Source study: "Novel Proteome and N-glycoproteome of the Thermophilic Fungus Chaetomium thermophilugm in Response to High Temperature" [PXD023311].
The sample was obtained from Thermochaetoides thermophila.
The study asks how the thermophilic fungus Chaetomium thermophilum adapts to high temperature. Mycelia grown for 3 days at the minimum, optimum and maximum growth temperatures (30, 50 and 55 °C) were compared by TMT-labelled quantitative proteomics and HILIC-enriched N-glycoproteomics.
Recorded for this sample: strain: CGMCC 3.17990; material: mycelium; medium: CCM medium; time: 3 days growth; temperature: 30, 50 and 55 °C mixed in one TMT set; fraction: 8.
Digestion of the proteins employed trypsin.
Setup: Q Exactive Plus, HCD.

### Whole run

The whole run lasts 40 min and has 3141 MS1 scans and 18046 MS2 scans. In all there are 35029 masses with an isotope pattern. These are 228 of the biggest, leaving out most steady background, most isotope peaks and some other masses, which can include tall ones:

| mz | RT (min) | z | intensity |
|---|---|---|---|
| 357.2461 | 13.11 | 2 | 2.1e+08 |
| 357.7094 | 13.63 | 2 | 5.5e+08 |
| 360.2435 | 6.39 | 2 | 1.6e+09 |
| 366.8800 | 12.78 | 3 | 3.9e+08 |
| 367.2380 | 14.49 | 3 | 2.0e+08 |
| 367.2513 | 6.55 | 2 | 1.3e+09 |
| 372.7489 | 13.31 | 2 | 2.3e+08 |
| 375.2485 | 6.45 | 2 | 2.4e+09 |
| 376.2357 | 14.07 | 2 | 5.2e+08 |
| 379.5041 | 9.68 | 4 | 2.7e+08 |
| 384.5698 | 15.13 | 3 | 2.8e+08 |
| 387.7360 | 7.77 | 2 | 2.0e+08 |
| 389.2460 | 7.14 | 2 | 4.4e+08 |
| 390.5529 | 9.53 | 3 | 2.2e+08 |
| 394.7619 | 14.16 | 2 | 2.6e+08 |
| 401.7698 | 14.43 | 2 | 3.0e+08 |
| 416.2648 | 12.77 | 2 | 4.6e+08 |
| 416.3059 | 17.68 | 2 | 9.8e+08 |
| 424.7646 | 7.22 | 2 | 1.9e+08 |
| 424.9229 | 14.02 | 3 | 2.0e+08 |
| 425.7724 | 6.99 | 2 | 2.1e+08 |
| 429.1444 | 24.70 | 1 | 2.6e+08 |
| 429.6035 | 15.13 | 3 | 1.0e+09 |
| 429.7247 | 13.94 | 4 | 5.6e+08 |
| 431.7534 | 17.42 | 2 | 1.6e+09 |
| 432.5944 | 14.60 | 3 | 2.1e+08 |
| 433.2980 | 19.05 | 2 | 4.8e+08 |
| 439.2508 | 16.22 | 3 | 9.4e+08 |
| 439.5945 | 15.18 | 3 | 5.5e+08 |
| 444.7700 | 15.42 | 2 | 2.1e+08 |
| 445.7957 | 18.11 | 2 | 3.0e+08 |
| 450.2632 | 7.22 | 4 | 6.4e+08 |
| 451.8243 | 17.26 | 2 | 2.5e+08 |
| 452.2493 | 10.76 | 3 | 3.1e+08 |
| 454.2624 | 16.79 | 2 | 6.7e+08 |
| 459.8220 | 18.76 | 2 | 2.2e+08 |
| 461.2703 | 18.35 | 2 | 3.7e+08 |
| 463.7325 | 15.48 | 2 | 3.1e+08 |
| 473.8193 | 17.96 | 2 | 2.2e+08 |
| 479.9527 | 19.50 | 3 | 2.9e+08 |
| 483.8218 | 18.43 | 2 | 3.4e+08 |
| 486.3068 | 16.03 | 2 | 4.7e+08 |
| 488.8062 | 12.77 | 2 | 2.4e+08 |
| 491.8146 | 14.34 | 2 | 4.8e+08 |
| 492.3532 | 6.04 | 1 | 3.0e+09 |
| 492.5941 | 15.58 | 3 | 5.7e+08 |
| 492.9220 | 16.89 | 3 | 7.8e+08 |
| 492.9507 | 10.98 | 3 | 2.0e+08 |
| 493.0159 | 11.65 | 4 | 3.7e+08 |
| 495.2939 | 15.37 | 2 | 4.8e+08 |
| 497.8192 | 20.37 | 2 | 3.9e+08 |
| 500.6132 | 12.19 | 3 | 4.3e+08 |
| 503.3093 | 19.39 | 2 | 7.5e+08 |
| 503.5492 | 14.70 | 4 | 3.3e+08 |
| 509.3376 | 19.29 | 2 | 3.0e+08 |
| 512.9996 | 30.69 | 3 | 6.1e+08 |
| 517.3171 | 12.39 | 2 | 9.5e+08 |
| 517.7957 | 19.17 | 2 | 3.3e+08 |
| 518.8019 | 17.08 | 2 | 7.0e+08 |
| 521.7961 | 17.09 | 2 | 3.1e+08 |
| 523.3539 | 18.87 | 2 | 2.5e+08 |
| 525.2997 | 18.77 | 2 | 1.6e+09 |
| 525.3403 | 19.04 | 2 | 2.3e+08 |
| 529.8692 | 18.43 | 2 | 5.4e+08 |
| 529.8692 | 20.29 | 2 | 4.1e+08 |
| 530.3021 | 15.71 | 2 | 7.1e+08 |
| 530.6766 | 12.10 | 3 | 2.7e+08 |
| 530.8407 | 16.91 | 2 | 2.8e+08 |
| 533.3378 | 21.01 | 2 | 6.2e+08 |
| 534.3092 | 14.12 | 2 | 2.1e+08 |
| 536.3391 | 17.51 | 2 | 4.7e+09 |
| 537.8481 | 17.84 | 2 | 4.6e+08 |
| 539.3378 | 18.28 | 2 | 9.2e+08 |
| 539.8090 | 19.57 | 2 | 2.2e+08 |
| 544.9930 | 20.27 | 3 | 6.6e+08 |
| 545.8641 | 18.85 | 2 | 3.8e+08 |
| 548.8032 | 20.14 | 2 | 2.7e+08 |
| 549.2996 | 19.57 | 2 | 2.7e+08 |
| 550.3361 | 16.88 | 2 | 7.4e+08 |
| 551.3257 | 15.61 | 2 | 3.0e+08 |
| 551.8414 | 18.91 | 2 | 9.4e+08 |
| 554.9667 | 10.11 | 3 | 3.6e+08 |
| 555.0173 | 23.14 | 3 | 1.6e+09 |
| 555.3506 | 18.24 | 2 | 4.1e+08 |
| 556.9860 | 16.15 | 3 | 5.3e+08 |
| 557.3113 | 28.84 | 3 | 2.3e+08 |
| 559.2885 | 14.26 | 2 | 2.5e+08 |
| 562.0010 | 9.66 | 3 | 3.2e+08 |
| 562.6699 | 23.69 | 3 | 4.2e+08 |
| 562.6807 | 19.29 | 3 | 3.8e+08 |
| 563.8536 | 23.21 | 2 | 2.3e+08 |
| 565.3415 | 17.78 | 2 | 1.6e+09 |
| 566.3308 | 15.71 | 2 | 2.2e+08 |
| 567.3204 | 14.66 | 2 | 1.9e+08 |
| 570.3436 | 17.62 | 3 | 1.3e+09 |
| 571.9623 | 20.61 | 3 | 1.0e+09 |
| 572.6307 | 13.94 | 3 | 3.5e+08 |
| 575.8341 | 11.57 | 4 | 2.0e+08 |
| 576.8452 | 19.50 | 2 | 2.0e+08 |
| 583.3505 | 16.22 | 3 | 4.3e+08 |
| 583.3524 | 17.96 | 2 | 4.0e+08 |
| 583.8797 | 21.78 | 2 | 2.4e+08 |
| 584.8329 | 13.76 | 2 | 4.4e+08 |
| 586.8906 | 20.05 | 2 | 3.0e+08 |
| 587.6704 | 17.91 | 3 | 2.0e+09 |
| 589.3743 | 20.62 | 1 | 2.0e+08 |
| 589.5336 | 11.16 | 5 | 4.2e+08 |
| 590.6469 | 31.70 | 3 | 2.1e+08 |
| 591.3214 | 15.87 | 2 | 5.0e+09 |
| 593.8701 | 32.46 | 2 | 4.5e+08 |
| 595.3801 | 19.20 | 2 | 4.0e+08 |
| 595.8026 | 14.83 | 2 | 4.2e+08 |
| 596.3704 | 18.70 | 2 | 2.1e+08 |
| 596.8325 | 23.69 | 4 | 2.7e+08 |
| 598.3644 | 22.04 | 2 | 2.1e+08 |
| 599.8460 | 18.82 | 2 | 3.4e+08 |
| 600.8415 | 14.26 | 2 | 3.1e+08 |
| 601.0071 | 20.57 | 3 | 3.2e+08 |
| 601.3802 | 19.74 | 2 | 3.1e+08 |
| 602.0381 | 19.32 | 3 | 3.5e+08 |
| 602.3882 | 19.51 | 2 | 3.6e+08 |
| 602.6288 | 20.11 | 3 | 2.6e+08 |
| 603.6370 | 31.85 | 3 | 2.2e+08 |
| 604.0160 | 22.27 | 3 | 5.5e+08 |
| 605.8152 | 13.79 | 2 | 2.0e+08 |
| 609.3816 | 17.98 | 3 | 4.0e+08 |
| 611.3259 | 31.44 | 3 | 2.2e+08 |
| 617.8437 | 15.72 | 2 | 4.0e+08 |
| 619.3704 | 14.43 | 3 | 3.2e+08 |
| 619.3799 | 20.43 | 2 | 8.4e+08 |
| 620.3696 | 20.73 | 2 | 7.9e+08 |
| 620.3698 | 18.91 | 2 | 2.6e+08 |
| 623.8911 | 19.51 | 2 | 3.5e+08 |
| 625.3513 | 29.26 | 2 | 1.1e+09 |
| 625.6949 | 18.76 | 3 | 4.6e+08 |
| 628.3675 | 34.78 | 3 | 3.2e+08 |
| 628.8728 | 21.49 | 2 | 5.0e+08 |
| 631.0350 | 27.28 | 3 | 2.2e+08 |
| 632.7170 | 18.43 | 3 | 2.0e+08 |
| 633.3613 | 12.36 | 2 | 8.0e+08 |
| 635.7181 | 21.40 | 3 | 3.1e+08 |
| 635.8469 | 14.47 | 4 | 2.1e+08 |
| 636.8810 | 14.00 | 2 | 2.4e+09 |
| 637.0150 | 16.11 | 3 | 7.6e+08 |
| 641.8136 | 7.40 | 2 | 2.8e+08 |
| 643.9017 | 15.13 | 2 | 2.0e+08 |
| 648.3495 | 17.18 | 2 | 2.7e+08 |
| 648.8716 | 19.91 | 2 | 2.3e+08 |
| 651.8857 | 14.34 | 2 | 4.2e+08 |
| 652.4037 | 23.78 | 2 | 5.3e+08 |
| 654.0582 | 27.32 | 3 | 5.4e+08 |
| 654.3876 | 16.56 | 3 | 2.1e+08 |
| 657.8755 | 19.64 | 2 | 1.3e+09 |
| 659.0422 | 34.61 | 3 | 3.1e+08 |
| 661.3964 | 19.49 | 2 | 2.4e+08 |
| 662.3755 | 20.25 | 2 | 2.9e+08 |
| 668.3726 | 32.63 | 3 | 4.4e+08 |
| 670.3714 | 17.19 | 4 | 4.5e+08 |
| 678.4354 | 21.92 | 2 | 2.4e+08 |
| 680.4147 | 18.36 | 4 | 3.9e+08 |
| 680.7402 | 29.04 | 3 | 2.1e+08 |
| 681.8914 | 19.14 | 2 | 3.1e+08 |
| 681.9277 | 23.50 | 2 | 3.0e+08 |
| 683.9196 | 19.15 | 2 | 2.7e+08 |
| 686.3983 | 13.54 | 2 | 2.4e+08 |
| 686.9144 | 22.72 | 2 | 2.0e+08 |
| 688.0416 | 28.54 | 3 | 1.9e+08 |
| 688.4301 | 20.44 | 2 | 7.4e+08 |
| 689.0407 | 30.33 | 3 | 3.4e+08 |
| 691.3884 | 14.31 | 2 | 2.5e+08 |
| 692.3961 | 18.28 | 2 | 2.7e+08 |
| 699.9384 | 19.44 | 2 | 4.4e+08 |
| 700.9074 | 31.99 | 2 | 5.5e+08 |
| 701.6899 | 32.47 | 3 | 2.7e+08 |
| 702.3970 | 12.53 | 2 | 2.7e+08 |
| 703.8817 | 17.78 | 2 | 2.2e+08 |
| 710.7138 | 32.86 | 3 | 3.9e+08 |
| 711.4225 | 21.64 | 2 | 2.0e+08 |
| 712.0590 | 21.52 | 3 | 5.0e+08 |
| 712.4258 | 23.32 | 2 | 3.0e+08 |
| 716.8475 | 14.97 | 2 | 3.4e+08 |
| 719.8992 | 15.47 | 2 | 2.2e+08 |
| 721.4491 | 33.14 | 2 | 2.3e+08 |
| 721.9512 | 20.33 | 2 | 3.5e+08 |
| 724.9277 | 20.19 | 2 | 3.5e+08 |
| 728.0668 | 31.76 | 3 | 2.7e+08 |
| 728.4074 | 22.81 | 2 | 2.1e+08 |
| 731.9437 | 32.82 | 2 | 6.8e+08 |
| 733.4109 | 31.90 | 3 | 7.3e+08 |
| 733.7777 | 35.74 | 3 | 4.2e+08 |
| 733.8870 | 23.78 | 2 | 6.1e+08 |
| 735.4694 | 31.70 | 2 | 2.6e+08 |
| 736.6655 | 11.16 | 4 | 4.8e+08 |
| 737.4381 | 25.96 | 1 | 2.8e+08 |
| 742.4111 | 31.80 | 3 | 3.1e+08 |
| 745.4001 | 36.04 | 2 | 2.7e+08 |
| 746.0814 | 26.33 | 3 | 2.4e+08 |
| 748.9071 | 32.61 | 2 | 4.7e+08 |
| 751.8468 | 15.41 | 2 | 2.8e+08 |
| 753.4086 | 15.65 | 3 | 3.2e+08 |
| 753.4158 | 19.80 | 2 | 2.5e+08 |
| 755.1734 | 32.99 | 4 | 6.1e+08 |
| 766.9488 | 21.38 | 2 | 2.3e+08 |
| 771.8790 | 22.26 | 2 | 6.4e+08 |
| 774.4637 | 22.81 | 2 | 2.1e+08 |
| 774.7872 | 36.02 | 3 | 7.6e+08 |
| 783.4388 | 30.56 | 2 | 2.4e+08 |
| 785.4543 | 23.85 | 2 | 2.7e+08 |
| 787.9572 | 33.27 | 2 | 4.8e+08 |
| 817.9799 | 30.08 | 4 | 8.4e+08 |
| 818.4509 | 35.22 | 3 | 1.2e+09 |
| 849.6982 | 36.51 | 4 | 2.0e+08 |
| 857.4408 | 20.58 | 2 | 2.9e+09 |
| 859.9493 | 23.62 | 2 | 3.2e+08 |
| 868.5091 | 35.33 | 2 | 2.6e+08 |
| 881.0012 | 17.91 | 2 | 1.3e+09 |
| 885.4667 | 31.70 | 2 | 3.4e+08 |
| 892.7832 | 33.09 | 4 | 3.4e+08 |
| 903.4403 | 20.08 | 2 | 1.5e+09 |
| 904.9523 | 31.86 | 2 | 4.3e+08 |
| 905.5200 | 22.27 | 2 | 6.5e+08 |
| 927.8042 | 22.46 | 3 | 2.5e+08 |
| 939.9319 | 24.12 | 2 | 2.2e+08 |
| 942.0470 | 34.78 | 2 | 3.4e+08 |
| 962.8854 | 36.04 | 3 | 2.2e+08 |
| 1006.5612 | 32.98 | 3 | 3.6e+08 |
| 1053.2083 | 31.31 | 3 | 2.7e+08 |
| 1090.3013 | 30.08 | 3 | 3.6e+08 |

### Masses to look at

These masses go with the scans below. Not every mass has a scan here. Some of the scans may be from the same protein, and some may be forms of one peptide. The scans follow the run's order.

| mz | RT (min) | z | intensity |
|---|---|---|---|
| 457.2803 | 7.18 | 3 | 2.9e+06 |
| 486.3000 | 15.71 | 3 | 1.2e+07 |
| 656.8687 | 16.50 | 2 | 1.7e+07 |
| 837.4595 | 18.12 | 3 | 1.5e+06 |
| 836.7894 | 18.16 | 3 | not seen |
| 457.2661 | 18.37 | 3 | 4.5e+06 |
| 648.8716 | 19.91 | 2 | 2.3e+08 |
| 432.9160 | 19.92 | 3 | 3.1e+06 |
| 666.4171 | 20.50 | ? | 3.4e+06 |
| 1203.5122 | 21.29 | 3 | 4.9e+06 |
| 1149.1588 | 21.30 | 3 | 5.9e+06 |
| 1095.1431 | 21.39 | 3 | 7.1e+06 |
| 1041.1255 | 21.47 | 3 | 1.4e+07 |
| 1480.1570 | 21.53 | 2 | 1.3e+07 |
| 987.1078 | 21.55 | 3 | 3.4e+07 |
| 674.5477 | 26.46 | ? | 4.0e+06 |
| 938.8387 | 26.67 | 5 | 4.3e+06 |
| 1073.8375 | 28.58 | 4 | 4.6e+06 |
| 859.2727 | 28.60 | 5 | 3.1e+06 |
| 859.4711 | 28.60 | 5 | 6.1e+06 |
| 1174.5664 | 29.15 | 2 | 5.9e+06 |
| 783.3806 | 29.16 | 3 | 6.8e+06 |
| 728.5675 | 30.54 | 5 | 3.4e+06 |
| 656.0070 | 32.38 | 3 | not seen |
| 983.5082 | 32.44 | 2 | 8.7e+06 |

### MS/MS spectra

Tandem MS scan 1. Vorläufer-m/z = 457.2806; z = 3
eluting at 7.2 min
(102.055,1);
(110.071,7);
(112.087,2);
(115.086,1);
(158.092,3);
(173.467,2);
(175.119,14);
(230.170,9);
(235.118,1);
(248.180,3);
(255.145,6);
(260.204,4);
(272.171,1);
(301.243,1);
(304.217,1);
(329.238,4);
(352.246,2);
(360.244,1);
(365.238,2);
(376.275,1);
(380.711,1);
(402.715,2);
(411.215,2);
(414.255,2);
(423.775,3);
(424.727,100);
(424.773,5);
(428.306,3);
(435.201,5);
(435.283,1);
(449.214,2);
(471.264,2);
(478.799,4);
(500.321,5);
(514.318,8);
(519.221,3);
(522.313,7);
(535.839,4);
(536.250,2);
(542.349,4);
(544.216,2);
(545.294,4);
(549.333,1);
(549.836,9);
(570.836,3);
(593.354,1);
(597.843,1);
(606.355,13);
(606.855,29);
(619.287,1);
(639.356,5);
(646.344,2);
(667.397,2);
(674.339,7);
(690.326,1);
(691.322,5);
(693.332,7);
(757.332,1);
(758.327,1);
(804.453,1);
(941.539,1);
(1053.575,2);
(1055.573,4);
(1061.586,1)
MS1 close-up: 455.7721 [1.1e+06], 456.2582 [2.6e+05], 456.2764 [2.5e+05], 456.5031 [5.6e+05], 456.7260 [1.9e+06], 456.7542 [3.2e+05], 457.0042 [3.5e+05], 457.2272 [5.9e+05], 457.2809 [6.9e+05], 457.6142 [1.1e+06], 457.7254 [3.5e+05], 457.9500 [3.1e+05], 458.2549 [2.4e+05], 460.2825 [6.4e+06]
Annotated peaks: 175.119 y1, 272.171 y2, 471.264 y5, 639.356 y7, 478.799 b6^2+, 514.318 b7^2+, 549.836 b8^2+, 158.092 y1-NH3, 255.145 y2-NH3, 112.087 imm R-NH3, 230.170 tag ion
Possible identities:
#1 (+229.16)-GSK(+229.16)PAGAAPR (prob. 90%)
Source protein: R3H domain-containing protein (CTHT_0052000, G0SDJ4, Chaetomium thermophilum)

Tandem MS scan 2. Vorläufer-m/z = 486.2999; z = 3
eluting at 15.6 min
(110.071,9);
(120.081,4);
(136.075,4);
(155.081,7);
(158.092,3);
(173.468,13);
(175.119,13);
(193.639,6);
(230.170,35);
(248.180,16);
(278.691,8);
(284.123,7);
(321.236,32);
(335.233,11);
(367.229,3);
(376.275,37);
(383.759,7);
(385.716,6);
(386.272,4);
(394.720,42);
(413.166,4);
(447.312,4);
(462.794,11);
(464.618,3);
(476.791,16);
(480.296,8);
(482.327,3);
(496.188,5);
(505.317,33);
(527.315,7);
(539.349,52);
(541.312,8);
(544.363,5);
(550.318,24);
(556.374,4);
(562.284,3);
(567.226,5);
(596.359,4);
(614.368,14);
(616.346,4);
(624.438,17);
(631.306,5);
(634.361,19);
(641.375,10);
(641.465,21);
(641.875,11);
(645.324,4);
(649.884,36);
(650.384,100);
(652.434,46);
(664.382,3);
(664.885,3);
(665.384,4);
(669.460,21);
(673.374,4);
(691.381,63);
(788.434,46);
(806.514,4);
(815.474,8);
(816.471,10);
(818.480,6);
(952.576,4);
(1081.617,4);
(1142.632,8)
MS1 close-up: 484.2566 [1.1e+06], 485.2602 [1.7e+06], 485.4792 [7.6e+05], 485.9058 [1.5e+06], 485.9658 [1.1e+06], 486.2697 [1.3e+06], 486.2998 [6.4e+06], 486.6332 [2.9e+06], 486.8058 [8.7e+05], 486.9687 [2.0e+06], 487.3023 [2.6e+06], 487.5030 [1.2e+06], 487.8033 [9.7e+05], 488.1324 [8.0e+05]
Annotated peaks: 376.275 y1, 505.317 y2, 634.361 y3, 691.381 y4, 788.434 y5, 394.720 y5^2+, 386.272 b1, 193.639 b1^2+, 556.374 b3, 278.691 b3^2+, 669.460 b4, 335.233 b4^2+, 383.759 b5^2+, 952.576 b7, 476.791 b7^2+, 1081.617 b8, 541.312 b8^2+, 616.346 y3-H2O, 673.374 y4-H2O, 385.716 y5-H2O^2+, 527.315 y8-H2O^2+, 482.327 b2-NH3, 539.349 b3-NH3, 652.434 b4-NH3, 806.514 b6-NH3, 641.465 a4, 480.296 p-H2O^3+, 155.081 int. PG, 284.123 int. PGE, 413.166 int. PGEE, 230.170 tag ion
Possible identities:
#1 (+229.16)-RLGLPGEEK(+229.16) (prob. 99%)
Source protein: thioredoxin-disulfide reductase (NADPH) (CTHT_0059240, G0SD78, Chaetomium thermophilum)

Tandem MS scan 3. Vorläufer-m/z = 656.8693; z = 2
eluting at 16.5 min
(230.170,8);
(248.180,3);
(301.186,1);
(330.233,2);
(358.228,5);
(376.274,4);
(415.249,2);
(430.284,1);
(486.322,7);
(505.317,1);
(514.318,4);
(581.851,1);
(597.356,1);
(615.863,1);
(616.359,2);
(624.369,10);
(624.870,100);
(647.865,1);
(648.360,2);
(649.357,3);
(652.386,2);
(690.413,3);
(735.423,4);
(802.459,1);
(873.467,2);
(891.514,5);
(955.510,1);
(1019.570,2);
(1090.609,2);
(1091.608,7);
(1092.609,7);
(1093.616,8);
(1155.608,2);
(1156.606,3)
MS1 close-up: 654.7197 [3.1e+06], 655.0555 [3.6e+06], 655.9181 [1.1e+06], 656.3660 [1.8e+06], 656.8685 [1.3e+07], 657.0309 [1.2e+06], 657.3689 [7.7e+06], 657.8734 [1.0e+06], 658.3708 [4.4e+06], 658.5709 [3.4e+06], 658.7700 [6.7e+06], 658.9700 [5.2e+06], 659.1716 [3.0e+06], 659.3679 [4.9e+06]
Annotated peaks: 376.274 y1, 505.317 y2, 652.386 y3, 955.510 y6, 358.228 b1, 415.249 b2, 514.318 b3, 735.423 y4-CH4SO, 891.514 y6-CH4SO, 597.356 b4-CH4SO, 873.467 b6-CH4SO, 330.233 a1, 486.322 a3, 624.870 p-CH4SO^2+, 647.865 p-H2O^2+, 648.360 p-NH3^2+, 230.170 tag ion
Possible identities:
#1 (+229.16)-QGVM(+15.99)FEK(+229.16) (prob. 99%)
Source protein: Trehalase (CTHT_0056580, G0SCB0, Chaetomium thermophilum)

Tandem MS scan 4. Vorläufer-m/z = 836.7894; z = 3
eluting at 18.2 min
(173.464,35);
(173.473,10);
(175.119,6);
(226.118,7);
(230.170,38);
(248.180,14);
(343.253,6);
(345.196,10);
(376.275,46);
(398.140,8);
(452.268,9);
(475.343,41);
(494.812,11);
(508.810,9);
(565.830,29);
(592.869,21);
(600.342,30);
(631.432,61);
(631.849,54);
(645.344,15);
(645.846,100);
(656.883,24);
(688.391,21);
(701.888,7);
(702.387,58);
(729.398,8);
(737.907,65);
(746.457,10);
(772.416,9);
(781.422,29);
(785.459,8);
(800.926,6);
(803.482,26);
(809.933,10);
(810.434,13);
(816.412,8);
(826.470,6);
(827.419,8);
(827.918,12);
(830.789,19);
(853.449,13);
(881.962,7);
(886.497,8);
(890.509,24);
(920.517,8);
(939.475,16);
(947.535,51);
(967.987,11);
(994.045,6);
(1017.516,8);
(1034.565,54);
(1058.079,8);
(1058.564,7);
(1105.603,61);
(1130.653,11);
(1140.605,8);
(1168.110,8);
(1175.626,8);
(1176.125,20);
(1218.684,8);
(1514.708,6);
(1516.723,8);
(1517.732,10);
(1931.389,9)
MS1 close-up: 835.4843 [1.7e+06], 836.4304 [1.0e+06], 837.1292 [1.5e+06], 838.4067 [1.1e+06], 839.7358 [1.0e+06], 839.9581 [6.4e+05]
Annotated peaks: 376.275 y1, 475.343 y2, 631.432 y4, 746.457 y5, 803.482 y6, 890.509 y7, 947.535 y8, 1034.565 y9, 1105.603 y10, 1218.684 y11, 345.196 b1, 452.268 b4^2+, 508.810 b5^2+, 1130.653 b6, 565.830 b6^2+, 645.846 b7^2+, 702.387 b8^2+, 737.907 b9^2+, 781.422 b10^2+, 809.933 b11^2+, 853.449 b12^2+, 881.962 b13^2+, 939.475 b14^2+, 967.987 b15^2+, 1017.516 b16^2+, 886.497 b4-NH3, 729.398 b9-NH3^2+, 772.416 b10-H2O^2+, 800.926 b11-H2O^2+, 830.789 p-H2O^3+, 230.170 tag ion, 810.434 b11^2+ isotope
Possible identities:
#1 (+229.16)-DK(+229.16)NSLNC(+57.02)IASGSGDGVVK(+229.16) (prob. 99%)
Source protein: DDB1- and CUL4-associated factor 13 (CTHT_0005890, G0RY94, Chaetomium thermophilum)

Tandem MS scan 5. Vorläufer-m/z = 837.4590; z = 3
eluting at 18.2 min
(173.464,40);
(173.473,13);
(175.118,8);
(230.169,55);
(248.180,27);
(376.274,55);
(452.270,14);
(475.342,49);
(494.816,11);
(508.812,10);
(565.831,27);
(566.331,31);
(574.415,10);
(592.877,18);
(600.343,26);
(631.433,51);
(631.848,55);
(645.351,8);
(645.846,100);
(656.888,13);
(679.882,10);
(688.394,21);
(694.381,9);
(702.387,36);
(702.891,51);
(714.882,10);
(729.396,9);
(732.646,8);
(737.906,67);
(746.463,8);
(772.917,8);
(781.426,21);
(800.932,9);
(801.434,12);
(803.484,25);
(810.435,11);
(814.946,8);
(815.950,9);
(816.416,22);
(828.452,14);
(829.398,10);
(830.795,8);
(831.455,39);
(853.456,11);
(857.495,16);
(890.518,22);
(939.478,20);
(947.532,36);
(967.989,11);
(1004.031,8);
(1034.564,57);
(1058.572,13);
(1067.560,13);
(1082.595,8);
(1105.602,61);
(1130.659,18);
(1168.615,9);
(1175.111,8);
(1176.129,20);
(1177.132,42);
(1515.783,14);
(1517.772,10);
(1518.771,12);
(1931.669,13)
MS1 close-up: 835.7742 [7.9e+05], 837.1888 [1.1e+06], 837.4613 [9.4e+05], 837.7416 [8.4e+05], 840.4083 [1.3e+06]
Annotated peaks: 376.274 y1, 475.342 y2, 574.415 y3, 631.433 y4, 746.463 y5, 803.484 y6, 890.518 y7, 947.532 y8, 1034.564 y9, 1105.602 y10, 1082.595 y17^2+, 452.270 b4^2+, 508.812 b5^2+, 1130.659 b6, 565.831 b6^2+, 645.846 b7^2+, 702.387 b8^2+, 737.906 b9^2+, 781.426 b10^2+, 853.456 b12^2+, 939.478 b14^2+, 967.989 b15^2+, 729.396 b9-NH3^2+, 772.917 b10-NH3^2+, 800.932 b11-H2O^2+, 801.434 b11-NH3^2+, 830.795 p-H2O^3+, 230.169 tag ion, 566.331 b6^2+ isotope, 702.891 b8^2+ isotope
Possible identities:
#1 (+229.16)-DK(+229.16)NSLNC(+57.02)IASGSGDGVVK(+229.16) with an M+2 precursor (prob. 99%)
Source protein: DDB1- and CUL4-associated factor 13 (CTHT_0005890, G0RY94, Chaetomium thermophilum)

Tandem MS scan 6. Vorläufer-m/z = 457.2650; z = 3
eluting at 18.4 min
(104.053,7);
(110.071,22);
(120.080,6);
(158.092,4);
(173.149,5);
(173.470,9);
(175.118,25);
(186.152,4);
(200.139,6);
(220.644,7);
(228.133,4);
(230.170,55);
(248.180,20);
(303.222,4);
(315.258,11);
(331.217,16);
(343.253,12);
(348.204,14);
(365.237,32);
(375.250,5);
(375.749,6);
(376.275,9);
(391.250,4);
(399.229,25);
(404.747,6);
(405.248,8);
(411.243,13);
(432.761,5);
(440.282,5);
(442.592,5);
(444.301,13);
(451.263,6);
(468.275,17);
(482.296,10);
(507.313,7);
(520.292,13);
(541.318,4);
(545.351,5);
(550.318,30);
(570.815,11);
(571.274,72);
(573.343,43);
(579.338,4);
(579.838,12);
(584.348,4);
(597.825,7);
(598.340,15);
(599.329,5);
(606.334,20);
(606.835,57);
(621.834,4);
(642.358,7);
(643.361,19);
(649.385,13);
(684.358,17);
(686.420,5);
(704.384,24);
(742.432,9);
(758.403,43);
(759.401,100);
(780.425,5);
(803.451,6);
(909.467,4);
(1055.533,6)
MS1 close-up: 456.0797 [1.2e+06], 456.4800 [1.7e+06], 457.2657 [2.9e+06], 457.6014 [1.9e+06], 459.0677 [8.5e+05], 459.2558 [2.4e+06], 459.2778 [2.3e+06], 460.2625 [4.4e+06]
Annotated peaks: no ion series assigned
Possible identities: none found

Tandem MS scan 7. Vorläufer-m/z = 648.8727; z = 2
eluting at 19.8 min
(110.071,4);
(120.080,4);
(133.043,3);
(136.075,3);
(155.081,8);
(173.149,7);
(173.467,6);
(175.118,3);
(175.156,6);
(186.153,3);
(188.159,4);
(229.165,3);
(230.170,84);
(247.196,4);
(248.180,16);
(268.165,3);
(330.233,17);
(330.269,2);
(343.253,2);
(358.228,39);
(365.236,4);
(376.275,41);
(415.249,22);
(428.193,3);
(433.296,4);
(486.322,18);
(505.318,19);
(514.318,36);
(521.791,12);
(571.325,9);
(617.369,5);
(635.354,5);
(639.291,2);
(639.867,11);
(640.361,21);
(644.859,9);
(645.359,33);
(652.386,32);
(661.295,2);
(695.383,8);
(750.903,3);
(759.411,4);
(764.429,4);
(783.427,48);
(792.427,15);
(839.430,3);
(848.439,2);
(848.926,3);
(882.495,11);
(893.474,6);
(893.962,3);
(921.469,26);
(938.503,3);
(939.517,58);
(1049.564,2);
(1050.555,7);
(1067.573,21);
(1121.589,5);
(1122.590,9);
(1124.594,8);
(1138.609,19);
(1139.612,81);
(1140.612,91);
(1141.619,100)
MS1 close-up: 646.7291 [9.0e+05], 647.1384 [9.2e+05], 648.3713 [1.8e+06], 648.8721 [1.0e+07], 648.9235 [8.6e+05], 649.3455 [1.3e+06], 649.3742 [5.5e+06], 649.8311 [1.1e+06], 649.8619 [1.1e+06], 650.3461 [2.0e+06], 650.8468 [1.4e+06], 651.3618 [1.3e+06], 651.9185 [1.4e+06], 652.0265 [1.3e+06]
Compared with scan 3, the neutral mass is about 15.99 Da lighter. Recurring here: that scan's b1, b2, b3, y1, y2 and y3. Shifted by that mass: that scan's y6 to 939.517.
Annotated peaks: 376.275 y1, 505.318 y2, 652.386 y3, 783.427 y4, 882.495 y5, 939.517 y6, 358.228 b1, 415.249 b2, 514.318 b3, 645.359 b4, 792.427 b5, 921.469 b6, 635.354 y3-NH3, 330.233 a1, 486.322 a3, 764.429 a5, 893.474 a6, 639.867 p-H2O^2+, 640.361 p-NH3^2+, 120.080 imm F, 230.170 tag ion
Possible identities:
#1 (+229.16)-QGVMFEK(+229.16) (prob. 99%)
Source protein: Trehalase (CTHT_0056580, G0SCB0, Chaetomium thermophilum)

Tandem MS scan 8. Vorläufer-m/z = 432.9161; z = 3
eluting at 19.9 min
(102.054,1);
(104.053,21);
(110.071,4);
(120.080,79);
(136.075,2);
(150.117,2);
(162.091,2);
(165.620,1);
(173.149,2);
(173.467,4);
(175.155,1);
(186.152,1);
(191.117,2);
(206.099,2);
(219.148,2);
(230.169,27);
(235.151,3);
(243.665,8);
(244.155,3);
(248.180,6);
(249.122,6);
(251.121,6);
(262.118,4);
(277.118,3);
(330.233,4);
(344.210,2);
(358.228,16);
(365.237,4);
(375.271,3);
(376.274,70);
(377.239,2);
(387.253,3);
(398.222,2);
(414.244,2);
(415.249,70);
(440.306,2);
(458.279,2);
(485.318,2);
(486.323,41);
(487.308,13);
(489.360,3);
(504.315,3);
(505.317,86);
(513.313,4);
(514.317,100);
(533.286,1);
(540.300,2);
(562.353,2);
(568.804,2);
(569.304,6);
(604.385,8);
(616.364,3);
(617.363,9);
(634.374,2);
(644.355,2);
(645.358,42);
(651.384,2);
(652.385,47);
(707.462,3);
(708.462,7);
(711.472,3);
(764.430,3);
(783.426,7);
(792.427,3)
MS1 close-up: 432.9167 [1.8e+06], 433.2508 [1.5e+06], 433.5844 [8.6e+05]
Same neutral mass as scan 7, at another charge and at about the same time. Recurring here: scan 7's b2, b3, b4, b5, y1, y2, y3 and y4.
Annotated peaks: 376.274 y1, 505.317 y2, 652.385 y3, 783.426 y4, 358.228 b1, 415.249 b2, 514.317 b3, 645.358 b4, 792.427 b5, 487.308 y2-H2O, 244.155 y2-H2O^2+, 634.374 y3-H2O, 398.222 b2-NH3, 330.233 a1, 387.253 a2, 486.323 a3, 617.363 a4, 764.430 a5, 249.122 int. FE-CO, 277.118 int. FE, 102.054 imm E, 104.053 imm M, 120.080 imm F, 230.169 tag ion
Possible identities:
#1 (+229.16)-QGVMFEK(+229.16) (prob. 99%)
Source protein: Trehalase (CTHT_0056580, G0SCB0, Chaetomium thermophilum)

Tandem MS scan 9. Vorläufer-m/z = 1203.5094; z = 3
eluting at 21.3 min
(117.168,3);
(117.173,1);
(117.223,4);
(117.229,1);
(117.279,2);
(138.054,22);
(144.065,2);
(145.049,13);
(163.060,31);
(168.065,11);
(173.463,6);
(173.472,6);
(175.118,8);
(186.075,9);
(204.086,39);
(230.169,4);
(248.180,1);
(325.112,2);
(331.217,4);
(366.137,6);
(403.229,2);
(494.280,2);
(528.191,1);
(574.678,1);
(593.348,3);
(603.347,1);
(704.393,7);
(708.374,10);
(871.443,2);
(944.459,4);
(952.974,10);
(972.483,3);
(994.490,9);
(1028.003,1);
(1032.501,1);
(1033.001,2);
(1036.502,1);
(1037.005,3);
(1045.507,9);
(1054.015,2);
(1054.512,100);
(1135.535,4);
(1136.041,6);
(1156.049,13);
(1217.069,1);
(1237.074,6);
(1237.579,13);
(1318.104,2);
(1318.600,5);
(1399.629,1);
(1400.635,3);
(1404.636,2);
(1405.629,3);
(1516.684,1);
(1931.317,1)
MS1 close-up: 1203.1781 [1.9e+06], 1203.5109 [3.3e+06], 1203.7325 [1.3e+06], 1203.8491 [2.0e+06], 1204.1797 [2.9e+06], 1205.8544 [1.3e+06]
Annotated peaks: 175.118 y1, 403.229 y3, 603.347 y5, 704.393 y6, 331.217 b1, 494.280 b2, 593.348 b3, 708.374 b4, 871.443 b5, 972.483 b6, 138.054 oxonium HexNAc fragment, 144.065 oxonium HexNAc fragment, 168.065 oxonium HexNAc-2H2O, 186.075 oxonium HexNAc-H2O, 204.086 oxonium HexNAc, 366.137 oxonium HexHexNAc, 528.191 oxonium Hex2HexNAc, 952.974 Y0^2+, 1054.512 Y1^2+, 1156.049 Y2^2+, 1237.074 Y3^2+, 1318.104 Y4^2+, 230.169 tag ion, 1237.579 Y3^2+ isotope, 1318.600 Y4^2+ isotope
Possible identities:
#1 (+229.16)-TYVDYTN(+1702.58)DTSLLDR with an M+1 precursor (prob. 90%)
Source protein: Trehalase (CTHT_0056580, G0SCB0, Chaetomium thermophilum)

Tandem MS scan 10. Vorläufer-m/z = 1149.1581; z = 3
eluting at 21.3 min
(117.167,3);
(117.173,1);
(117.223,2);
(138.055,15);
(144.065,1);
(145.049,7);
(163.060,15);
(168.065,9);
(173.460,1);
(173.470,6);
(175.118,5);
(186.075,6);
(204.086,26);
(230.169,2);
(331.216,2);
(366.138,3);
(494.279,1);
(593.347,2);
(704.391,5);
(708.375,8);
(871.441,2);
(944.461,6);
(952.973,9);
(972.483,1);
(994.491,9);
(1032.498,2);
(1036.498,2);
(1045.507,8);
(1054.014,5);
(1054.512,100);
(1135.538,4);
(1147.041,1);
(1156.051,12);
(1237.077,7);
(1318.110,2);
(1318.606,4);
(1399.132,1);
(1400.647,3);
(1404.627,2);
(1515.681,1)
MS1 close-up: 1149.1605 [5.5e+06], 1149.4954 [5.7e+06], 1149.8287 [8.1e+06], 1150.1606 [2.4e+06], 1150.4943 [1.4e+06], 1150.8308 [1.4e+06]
Annotated peaks: 175.118 y1, 704.391 y6, 331.216 b1, 494.279 b2, 593.347 b3, 708.375 b4, 871.441 b5, 972.483 b6, 138.055 oxonium HexNAc fragment, 144.065 oxonium HexNAc fragment, 168.065 oxonium HexNAc-2H2O, 186.075 oxonium HexNAc-H2O, 204.086 oxonium HexNAc, 366.138 oxonium HexHexNAc, 952.973 Y0^2+, 1054.512 Y1^2+, 1156.051 Y2^2+, 1237.077 Y3^2+, 1318.110 Y4^2+, 1399.132 Y5^2+, 230.169 tag ion, 1318.606 Y4^2+ isotope
Possible identities:
#1 (+229.16)-TYVDYTN(+1540.53)DTSLLDR (prob. 90%)
Source protein: Trehalase (CTHT_0056580, G0SCB0, Chaetomium thermophilum)

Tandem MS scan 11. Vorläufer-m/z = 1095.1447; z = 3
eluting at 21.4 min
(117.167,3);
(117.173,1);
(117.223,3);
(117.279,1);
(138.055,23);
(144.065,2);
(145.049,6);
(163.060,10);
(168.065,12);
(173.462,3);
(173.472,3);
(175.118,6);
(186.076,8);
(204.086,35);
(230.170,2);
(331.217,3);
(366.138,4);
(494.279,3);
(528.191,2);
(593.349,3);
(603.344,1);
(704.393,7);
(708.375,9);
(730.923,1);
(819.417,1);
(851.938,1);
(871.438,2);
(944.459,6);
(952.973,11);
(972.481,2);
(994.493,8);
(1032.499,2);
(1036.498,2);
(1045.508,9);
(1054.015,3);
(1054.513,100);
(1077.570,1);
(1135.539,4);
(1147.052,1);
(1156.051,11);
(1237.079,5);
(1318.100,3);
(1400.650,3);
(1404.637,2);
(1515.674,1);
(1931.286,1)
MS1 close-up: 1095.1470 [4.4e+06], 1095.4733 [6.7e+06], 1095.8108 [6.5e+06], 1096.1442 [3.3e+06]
Annotated peaks: 175.118 y1, 603.344 y5, 704.393 y6, 819.417 y7, 331.217 b1, 494.279 b2, 593.349 b3, 708.375 b4, 871.438 b5, 972.481 b6, 138.055 oxonium HexNAc fragment, 144.065 oxonium HexNAc fragment, 168.065 oxonium HexNAc-2H2O, 186.076 oxonium HexNAc-H2O, 204.086 oxonium HexNAc, 366.138 oxonium HexHexNAc, 528.191 oxonium Hex2HexNAc, 952.973 Y0^2+, 1054.513 Y1^2+, 1156.051 Y2^2+, 1237.079 Y3^2+, 1318.100 Y4^2+, 230.170 tag ion
Possible identities:
#1 (+229.16)-TYVDYTN(+1378.48)DTSLLDR (prob. 90%)
Source protein: Trehalase (CTHT_0056580, G0SCB0, Chaetomium thermophilum)

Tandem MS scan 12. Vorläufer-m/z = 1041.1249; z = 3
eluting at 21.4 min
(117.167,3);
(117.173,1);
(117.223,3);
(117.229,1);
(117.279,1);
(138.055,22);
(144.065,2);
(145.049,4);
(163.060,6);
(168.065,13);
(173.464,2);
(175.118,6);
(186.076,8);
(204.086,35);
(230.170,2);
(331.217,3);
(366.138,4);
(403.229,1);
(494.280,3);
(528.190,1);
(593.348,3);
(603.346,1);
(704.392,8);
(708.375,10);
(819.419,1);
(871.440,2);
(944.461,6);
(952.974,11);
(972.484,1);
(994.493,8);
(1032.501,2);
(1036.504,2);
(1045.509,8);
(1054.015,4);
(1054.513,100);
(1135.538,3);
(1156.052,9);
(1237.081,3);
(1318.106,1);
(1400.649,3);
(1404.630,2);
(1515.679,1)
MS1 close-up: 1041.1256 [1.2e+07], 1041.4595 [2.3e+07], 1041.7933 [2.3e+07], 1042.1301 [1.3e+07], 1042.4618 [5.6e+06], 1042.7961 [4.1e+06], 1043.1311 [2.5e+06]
Annotated peaks: 175.118 y1, 403.229 y3, 603.346 y5, 704.392 y6, 819.419 y7, 331.217 b1, 494.280 b2, 593.348 b3, 708.375 b4, 871.440 b5, 972.484 b6, 138.055 oxonium HexNAc fragment, 144.065 oxonium HexNAc fragment, 168.065 oxonium HexNAc-2H2O, 186.076 oxonium HexNAc-H2O, 204.086 oxonium HexNAc, 366.138 oxonium HexHexNAc, 528.190 oxonium Hex2HexNAc, 952.974 Y0^2+, 1054.513 Y1^2+, 1156.052 Y2^2+, 1237.081 Y3^2+, 1318.106 Y4^2+, 230.170 tag ion
Possible identities:
#1 (+229.16)-TYVDYTN(+1216.42)DTSLLDR (prob. 90%)
Source protein: Trehalase (CTHT_0056580, G0SCB0, Chaetomium thermophilum)

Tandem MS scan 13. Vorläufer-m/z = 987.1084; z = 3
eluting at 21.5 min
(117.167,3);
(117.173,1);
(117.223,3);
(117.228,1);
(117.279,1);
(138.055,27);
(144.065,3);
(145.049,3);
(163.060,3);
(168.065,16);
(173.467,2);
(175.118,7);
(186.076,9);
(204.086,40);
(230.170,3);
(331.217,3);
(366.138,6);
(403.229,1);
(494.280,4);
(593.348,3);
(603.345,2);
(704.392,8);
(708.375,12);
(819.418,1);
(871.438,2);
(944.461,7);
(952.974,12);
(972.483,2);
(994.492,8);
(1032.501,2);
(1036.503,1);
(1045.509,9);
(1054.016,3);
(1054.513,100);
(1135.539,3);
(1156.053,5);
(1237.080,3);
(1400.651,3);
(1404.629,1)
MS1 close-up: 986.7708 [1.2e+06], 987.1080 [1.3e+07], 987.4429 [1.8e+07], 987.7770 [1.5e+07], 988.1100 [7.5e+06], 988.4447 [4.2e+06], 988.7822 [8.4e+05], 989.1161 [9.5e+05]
Annotated peaks: 175.118 y1, 403.229 y3, 603.345 y5, 704.392 y6, 819.418 y7, 331.217 b1, 494.280 b2, 593.348 b3, 708.375 b4, 871.438 b5, 972.483 b6, 138.055 oxonium HexNAc fragment, 144.065 oxonium HexNAc fragment, 168.065 oxonium HexNAc-2H2O, 186.076 oxonium HexNAc-H2O, 204.086 oxonium HexNAc, 366.138 oxonium HexHexNAc, 952.974 Y0^2+, 1054.513 Y1^2+, 1156.053 Y2^2+, 1237.080 Y3^2+, 230.170 tag ion
Possible identities:
#1 (+229.16)-TYVDYTN(+1054.37)DTSLLDR (prob. 90%)
Source protein: Trehalase (CTHT_0056580, G0SCB0, Chaetomium thermophilum)

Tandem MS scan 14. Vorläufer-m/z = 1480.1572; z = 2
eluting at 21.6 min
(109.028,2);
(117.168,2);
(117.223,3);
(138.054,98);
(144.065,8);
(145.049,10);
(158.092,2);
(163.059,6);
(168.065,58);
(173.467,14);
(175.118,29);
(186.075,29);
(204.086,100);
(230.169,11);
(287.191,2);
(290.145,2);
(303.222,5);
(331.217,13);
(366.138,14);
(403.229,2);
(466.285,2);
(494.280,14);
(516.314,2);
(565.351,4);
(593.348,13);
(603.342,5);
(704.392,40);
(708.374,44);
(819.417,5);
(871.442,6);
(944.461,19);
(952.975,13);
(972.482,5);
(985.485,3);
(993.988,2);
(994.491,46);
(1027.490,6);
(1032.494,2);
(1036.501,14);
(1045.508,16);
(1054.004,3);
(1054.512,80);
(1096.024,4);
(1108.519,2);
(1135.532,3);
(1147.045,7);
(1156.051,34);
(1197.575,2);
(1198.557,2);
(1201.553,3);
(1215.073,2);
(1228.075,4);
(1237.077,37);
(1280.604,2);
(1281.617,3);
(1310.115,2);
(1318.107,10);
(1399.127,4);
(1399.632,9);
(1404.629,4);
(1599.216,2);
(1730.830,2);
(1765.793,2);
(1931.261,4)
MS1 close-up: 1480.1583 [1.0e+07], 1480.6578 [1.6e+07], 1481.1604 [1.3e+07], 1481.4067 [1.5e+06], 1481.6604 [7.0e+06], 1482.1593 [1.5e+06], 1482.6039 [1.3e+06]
Annotated peaks: 175.118 y1, 290.145 y2, 403.229 y3, 516.314 y4, 603.342 y5, 704.392 y6, 819.417 y7, 1197.575 y10, 331.217 b1, 494.280 b2, 593.348 b3, 708.374 b4, 871.442 b5, 972.482 b6, 1201.553 b8, 1730.830 b13, 158.092 y1-NH3, 303.222 a1, 466.285 a2, 565.351 a3, 138.054 oxonium HexNAc fragment, 144.065 oxonium HexNAc fragment, 168.065 oxonium HexNAc-2H2O, 186.075 oxonium HexNAc-H2O, 204.086 oxonium HexNAc, 366.138 oxonium HexHexNAc, 952.975 Y0^2+, 1054.512 Y1^2+, 1156.051 Y2^2+, 1237.077 Y3^2+, 1318.107 Y4^2+, 1399.127 Y5^2+, 230.169 tag ion, 1399.632 Y5^2+ isotope
Possible identities:
#1 (+229.16)-TYVDYTN(+1054.37)DTSLLDR (prob. 90%)
Source protein: Trehalase (CTHT_0056580, G0SCB0, Chaetomium thermophilum)

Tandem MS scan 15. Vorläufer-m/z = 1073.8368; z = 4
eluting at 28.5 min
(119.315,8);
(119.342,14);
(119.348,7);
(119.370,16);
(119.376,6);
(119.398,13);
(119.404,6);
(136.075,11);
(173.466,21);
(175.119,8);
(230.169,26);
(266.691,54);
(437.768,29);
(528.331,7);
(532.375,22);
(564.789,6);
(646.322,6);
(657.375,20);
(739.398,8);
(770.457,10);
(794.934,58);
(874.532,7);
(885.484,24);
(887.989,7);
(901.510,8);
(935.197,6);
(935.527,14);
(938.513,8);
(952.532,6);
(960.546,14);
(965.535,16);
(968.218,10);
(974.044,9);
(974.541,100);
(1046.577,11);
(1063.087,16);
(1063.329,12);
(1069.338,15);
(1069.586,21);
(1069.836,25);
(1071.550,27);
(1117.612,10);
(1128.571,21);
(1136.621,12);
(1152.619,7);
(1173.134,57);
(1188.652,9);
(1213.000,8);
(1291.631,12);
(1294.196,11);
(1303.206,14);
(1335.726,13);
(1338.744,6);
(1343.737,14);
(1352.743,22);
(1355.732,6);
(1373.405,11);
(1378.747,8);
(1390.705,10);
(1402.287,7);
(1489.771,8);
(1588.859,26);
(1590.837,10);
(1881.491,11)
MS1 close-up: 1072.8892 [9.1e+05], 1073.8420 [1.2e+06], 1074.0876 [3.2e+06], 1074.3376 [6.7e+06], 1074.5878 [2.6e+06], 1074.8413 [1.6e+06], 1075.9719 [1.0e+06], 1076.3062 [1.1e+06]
Annotated peaks: 175.119 y1, 532.375 y2, 266.691 y2^2+, 874.532 y5, 437.768 y5^2+, 1046.577 y7, 1117.612 y8, 1188.652 y9, 1335.726 y10, 1588.859 y13, 794.934 y13^2+, 887.989 y15^2+, 938.513 y16^2+, 1173.134 y21^2+, 901.510 y22^3+, 1402.287 y23^2+, 935.197 y23^3+, 968.218 y24^3+, 1136.621 y29^3+, 528.331 b3, 657.375 b4, 770.457 b5, 885.484 b6, 1071.550 b8, 1128.571 b9, 1291.631 b10, 1390.705 b11, 1489.771 b12, 974.541 b14^2+, 1152.619 b18^2+, 1303.206 b21^2+, 1352.743 b22^2+, 1373.405 b34^3+, 965.535 b14-H2O^2+, 1294.196 b21-H2O^2+, 1343.737 b22-H2O^2+, 1069.338 p-H2O^4+, 1069.586 p-NH3^4+, 136.075 imm Y, 230.169 tag ion, 935.527 y23^3+ isotope, 1069.836 p-NH3^4+ isotope
Possible identities:
#1 (+229.16)-GQLELDADGYVVTK(+229.16)PGTTLTSVPGVFAAGDVQDK(+229.16)R (prob. 99%)
Source protein: thioredoxin-disulfide reductase (NADPH) (CTHT_0059240, G0SD78, Chaetomium thermophilum)

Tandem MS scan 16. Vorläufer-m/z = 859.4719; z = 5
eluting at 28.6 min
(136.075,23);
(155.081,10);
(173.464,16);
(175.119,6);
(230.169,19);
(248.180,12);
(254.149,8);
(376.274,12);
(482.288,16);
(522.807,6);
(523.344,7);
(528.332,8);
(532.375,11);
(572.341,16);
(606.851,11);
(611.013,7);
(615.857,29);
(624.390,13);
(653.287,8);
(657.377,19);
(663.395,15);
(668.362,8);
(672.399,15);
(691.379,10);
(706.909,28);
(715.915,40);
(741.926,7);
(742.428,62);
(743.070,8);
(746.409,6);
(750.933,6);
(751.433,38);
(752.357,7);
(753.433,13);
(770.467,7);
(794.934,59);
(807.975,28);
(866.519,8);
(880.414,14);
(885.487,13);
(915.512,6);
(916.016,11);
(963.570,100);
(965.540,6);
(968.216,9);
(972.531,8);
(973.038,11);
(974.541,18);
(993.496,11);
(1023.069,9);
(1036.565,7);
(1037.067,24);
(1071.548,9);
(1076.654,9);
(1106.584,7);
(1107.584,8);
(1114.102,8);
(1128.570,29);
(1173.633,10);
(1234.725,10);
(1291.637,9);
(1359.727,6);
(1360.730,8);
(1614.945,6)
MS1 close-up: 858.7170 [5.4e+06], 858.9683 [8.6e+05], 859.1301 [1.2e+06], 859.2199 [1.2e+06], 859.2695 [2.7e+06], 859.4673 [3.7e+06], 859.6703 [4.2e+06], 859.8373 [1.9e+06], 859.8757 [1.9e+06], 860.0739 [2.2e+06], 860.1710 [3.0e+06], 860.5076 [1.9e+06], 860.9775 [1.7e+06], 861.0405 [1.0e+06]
Annotated peaks: 175.119 y1, 532.375 y2, 668.362 y10^2+, 746.409 y12^2+, 794.934 y13^2+, 968.216 y24^3+, 528.332 b3, 657.377 b4, 885.487 b6, 1071.548 b8, 1128.570 b9, 1291.637 b10, 974.541 b14^2+, 1023.069 b15^2+, 972.531 y6-NH3, 1036.565 y18-H2O^2+, 1037.067 y18-NH3^2+, 753.433 b5-NH3, 965.540 b14-H2O^2+, 254.149 int. VPG, 136.075 imm Y, 230.169 tag ion
Possible identities:
#1 (+229.16)-GQLELDADGYVVTK(+229.16)PGTTLTSVPGVFAAGDVQDK(+229.16)R with an M+1 precursor (prob. 90%)
Source protein: thioredoxin-disulfide reductase (NADPH) (CTHT_0059240, G0SD78, Chaetomium thermophilum)

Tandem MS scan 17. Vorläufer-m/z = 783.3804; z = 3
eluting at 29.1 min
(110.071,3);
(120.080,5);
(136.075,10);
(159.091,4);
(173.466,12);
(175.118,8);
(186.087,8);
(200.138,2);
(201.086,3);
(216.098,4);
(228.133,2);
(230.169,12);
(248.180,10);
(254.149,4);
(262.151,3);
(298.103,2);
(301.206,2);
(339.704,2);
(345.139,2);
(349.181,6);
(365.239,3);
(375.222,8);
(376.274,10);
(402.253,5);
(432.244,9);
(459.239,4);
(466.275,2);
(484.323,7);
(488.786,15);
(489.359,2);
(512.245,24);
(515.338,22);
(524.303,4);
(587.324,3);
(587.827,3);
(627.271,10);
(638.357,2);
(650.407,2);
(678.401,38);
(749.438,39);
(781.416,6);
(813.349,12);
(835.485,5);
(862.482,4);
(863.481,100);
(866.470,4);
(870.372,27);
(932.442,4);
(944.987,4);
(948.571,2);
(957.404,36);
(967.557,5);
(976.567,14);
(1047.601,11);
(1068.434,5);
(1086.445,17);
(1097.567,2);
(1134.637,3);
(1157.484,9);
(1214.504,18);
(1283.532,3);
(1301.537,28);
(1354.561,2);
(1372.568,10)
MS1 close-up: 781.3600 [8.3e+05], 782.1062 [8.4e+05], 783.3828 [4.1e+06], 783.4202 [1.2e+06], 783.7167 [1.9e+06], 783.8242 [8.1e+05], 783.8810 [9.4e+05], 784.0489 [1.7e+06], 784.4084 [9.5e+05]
Annotated peaks: 175.118 y1, 262.151 y2, 349.181 y3, 512.245 y4, 627.271 y5, 813.349 y6, 870.372 y7, 957.404 y8, 1086.445 y9, 1157.484 y10, 1214.504 y11, 1301.537 y12, 1372.568 y13, 301.206 b1, 402.253 b2, 515.338 b3, 678.401 b4, 749.438 b5, 863.481 b6, 976.567 b7, 1047.601 b8, 1134.637 b9, 1068.434 y9-H2O, 1283.532 y12-H2O, 1354.561 y13-H2O, 650.407 a4, 835.485 a6, 948.571 a7, 186.087 int. AN, 200.138 int. NL-CO, 201.086 int. AE, 216.098 int. ASG, 228.133 int. NL, 345.139 int. SGAE, 136.075 imm Y, 159.091 imm W, 230.169 tag ion
Possible identities:
#1 (+229.16)-ATLYANLASGAESGWDYSSR (prob. 99%)
Source protein: Trehalase (CTHT_0056580, G0SCB0, Chaetomium thermophilum)

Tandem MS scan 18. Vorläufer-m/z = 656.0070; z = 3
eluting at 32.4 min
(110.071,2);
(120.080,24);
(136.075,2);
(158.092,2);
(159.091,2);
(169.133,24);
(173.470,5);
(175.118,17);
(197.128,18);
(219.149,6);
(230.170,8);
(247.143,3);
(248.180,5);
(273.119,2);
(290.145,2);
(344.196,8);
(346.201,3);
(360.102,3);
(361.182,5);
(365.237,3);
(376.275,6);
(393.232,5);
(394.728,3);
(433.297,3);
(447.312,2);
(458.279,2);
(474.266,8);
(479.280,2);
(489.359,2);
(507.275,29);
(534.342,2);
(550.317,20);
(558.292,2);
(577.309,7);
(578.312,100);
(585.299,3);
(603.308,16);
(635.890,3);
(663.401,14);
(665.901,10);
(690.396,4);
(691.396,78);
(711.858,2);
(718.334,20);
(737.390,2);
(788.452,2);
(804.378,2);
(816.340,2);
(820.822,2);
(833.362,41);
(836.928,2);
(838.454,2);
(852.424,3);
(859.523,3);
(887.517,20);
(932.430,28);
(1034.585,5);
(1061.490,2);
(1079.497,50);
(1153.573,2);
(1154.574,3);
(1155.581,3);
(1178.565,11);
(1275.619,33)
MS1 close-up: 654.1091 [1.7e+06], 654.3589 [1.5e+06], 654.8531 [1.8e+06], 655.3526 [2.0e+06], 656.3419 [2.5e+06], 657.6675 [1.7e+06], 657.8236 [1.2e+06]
Annotated peaks: 175.118 y1, 290.145 y2, 361.182 y3, 474.266 y4, 603.308 y5, 718.334 y6, 833.362 y7, 932.430 y8, 1079.497 y9, 1178.565 y10, 1275.619 y11, 393.232 b1, 507.275 b2, 578.312 b3, 691.396 b4, 788.452 b5, 887.517 b6, 1034.585 b7, 158.092 y1-NH3, 273.119 y2-NH3, 585.299 y5-H2O, 816.340 y7-NH3, 1061.490 y9-H2O, 365.237 a1, 479.280 a2, 550.317 a3, 663.401 a4, 859.523 a6, 169.133 int. PV-CO, 197.128 int. PV, 219.149 int. VF-CO, 247.143 int. VF, 344.196 int. PVF, 360.102 int. DDE, 558.292 int. PVFVD, 120.080 imm F, 136.075 imm Y, 230.170 tag ion
Possible identities:
#1 (+229.16)-YNAIPVFVDDELADR (prob. 99%)
Source protein: Trehalose-6-phosphate synthase (CTHT_0019220, G0S308, Chaetomium thermophilum)

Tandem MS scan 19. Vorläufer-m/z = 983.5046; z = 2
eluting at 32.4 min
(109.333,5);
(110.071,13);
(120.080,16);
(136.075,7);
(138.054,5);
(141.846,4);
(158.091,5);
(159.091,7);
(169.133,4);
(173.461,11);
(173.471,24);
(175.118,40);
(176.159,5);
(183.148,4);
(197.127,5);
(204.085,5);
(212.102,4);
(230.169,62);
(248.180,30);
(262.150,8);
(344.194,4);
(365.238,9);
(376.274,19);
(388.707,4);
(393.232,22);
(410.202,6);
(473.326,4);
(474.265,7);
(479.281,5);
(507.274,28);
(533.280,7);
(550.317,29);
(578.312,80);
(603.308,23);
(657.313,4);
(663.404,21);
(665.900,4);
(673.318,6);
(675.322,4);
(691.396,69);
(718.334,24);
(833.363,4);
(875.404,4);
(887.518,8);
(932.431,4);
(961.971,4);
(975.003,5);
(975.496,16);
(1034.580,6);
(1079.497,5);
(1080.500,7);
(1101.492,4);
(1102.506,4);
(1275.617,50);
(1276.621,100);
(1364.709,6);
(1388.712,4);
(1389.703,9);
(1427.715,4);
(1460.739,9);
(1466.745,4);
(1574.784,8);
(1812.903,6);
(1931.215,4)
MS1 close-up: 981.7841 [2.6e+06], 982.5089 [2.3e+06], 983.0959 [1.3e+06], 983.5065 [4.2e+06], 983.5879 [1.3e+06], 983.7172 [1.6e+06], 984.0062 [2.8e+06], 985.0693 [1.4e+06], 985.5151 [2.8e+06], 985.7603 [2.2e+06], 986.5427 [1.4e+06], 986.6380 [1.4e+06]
Same neutral mass as scan 18, at another charge and at about the same time. The peaks in common include that scan's y1, y4, y5, y6, y7, y8, y9 and y11.
Annotated peaks: 175.118 y1, 474.265 y4, 603.308 y5, 718.334 y6, 833.363 y7, 932.431 y8, 1079.497 y9, 1275.617 y11, 1388.712 y12, 393.232 b1, 507.274 b2, 578.312 b3, 691.396 b4, 887.518 b6, 1034.580 b7, 158.091 y1-NH3, 365.238 a1, 479.281 a2, 550.317 a3, 663.404 a4, 169.133 int. PV-CO, 197.127 int. PV, 344.194 int. PVF, 673.318 int. PVFVDD, 120.080 imm F, 136.075 imm Y, 230.169 tag ion
Possible identities:
#1 (+229.16)-YNAIPVFVDDELADR (prob. 99%)
Source protein: Trehalose-6-phosphate synthase (CTHT_0019220, G0S308, Chaetomium thermophilum)

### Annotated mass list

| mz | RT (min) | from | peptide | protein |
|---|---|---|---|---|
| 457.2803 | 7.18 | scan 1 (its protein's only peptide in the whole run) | (+229.16)-GSK(+229.16)PAGAAPR | R3H domain-containing protein (G0SDJ4) (rests on one peptide) |
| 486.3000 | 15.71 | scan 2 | (+229.16)-RLGLPGEEK(+229.16) | thioredoxin-disulfide reductase (NADPH) (G0SD78) |
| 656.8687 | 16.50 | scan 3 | (+229.16)-QGVM(+15.99)FEK(+229.16) | Trehalase (G0SCB0) |
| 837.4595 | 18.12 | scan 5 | (+229.16)-DK(+229.16)NSLNC(+57.02)IASGSGDGVVK(+229.16) with an M+2 precursor | DDB1- and CUL4-associated factor 13 (G0RY94) |
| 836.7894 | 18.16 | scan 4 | (+229.16)-DK(+229.16)NSLNC(+57.02)IASGSGDGVVK(+229.16) | DDB1- and CUL4-associated factor 13 (G0RY94) |
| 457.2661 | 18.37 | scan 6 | not assigned | - |
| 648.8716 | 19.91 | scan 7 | (+229.16)-QGVMFEK(+229.16) | Trehalase (G0SCB0) |
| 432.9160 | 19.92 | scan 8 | (+229.16)-QGVMFEK(+229.16) | Trehalase (G0SCB0) |
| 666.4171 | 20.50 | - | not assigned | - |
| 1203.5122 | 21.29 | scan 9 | (+229.16)-TYVDYTN(+1702.58)DTSLLDR with an M+1 precursor | Trehalase (G0SCB0) |
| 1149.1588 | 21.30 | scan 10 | (+229.16)-TYVDYTN(+1540.53)DTSLLDR | Trehalase (G0SCB0) |
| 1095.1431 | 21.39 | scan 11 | (+229.16)-TYVDYTN(+1378.48)DTSLLDR | Trehalase (G0SCB0) |
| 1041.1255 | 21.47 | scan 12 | (+229.16)-TYVDYTN(+1216.42)DTSLLDR | Trehalase (G0SCB0) |
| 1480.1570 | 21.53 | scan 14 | (+229.16)-TYVDYTN(+1054.37)DTSLLDR | Trehalase (G0SCB0) |
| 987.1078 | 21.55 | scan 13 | (+229.16)-TYVDYTN(+1054.37)DTSLLDR | Trehalase (G0SCB0) |
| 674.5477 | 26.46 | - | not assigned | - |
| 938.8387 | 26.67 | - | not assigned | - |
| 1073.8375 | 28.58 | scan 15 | (+229.16)-GQLELDADGYVVTK(+229.16)PGTTLTSVPGVFAAGDVQDK(+229.16)R | thioredoxin-disulfide reductase (NADPH) (G0SD78) |
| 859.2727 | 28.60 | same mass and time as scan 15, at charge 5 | (+229.16)-GQLELDADGYVVTK(+229.16)PGTTLTSVPGVFAAGDVQDK(+229.16)R | thioredoxin-disulfide reductase (NADPH) (G0SD78) |
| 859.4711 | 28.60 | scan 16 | (+229.16)-GQLELDADGYVVTK(+229.16)PGTTLTSVPGVFAAGDVQDK(+229.16)R with an M+1 precursor | thioredoxin-disulfide reductase (NADPH) (G0SD78) |
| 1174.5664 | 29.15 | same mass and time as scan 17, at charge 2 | (+229.16)-ATLYANLASGAESGWDYSSR | Trehalase (G0SCB0) |
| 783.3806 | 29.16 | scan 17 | (+229.16)-ATLYANLASGAESGWDYSSR | Trehalase (G0SCB0) |
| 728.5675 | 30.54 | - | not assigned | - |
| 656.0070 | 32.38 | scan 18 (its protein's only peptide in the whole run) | (+229.16)-YNAIPVFVDDELADR | Trehalose-6-phosphate synthase (G0S308) (rests on one peptide) |
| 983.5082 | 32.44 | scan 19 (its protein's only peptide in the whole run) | (+229.16)-YNAIPVFVDDELADR | Trehalose-6-phosphate synthase (G0S308) (rests on one peptide) |

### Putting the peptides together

- Scans 2, 15 and 16: 2 peptides of thioredoxin-disulfide reductase (NADPH) (CTHT_0059240, G0SD78, Chaetomium thermophilum). These scans cover residues 486-494 and 621-655 of its 694 residues.
- Scans 3, 7, 8, 9, 10, 11, 12, 13, 14 and 17: 3 peptides of Trehalase (CTHT_0056580, G0SCB0, Chaetomium thermophilum). These scans cover residues 238-251, 328-347 and 591-597 of its 709 residues.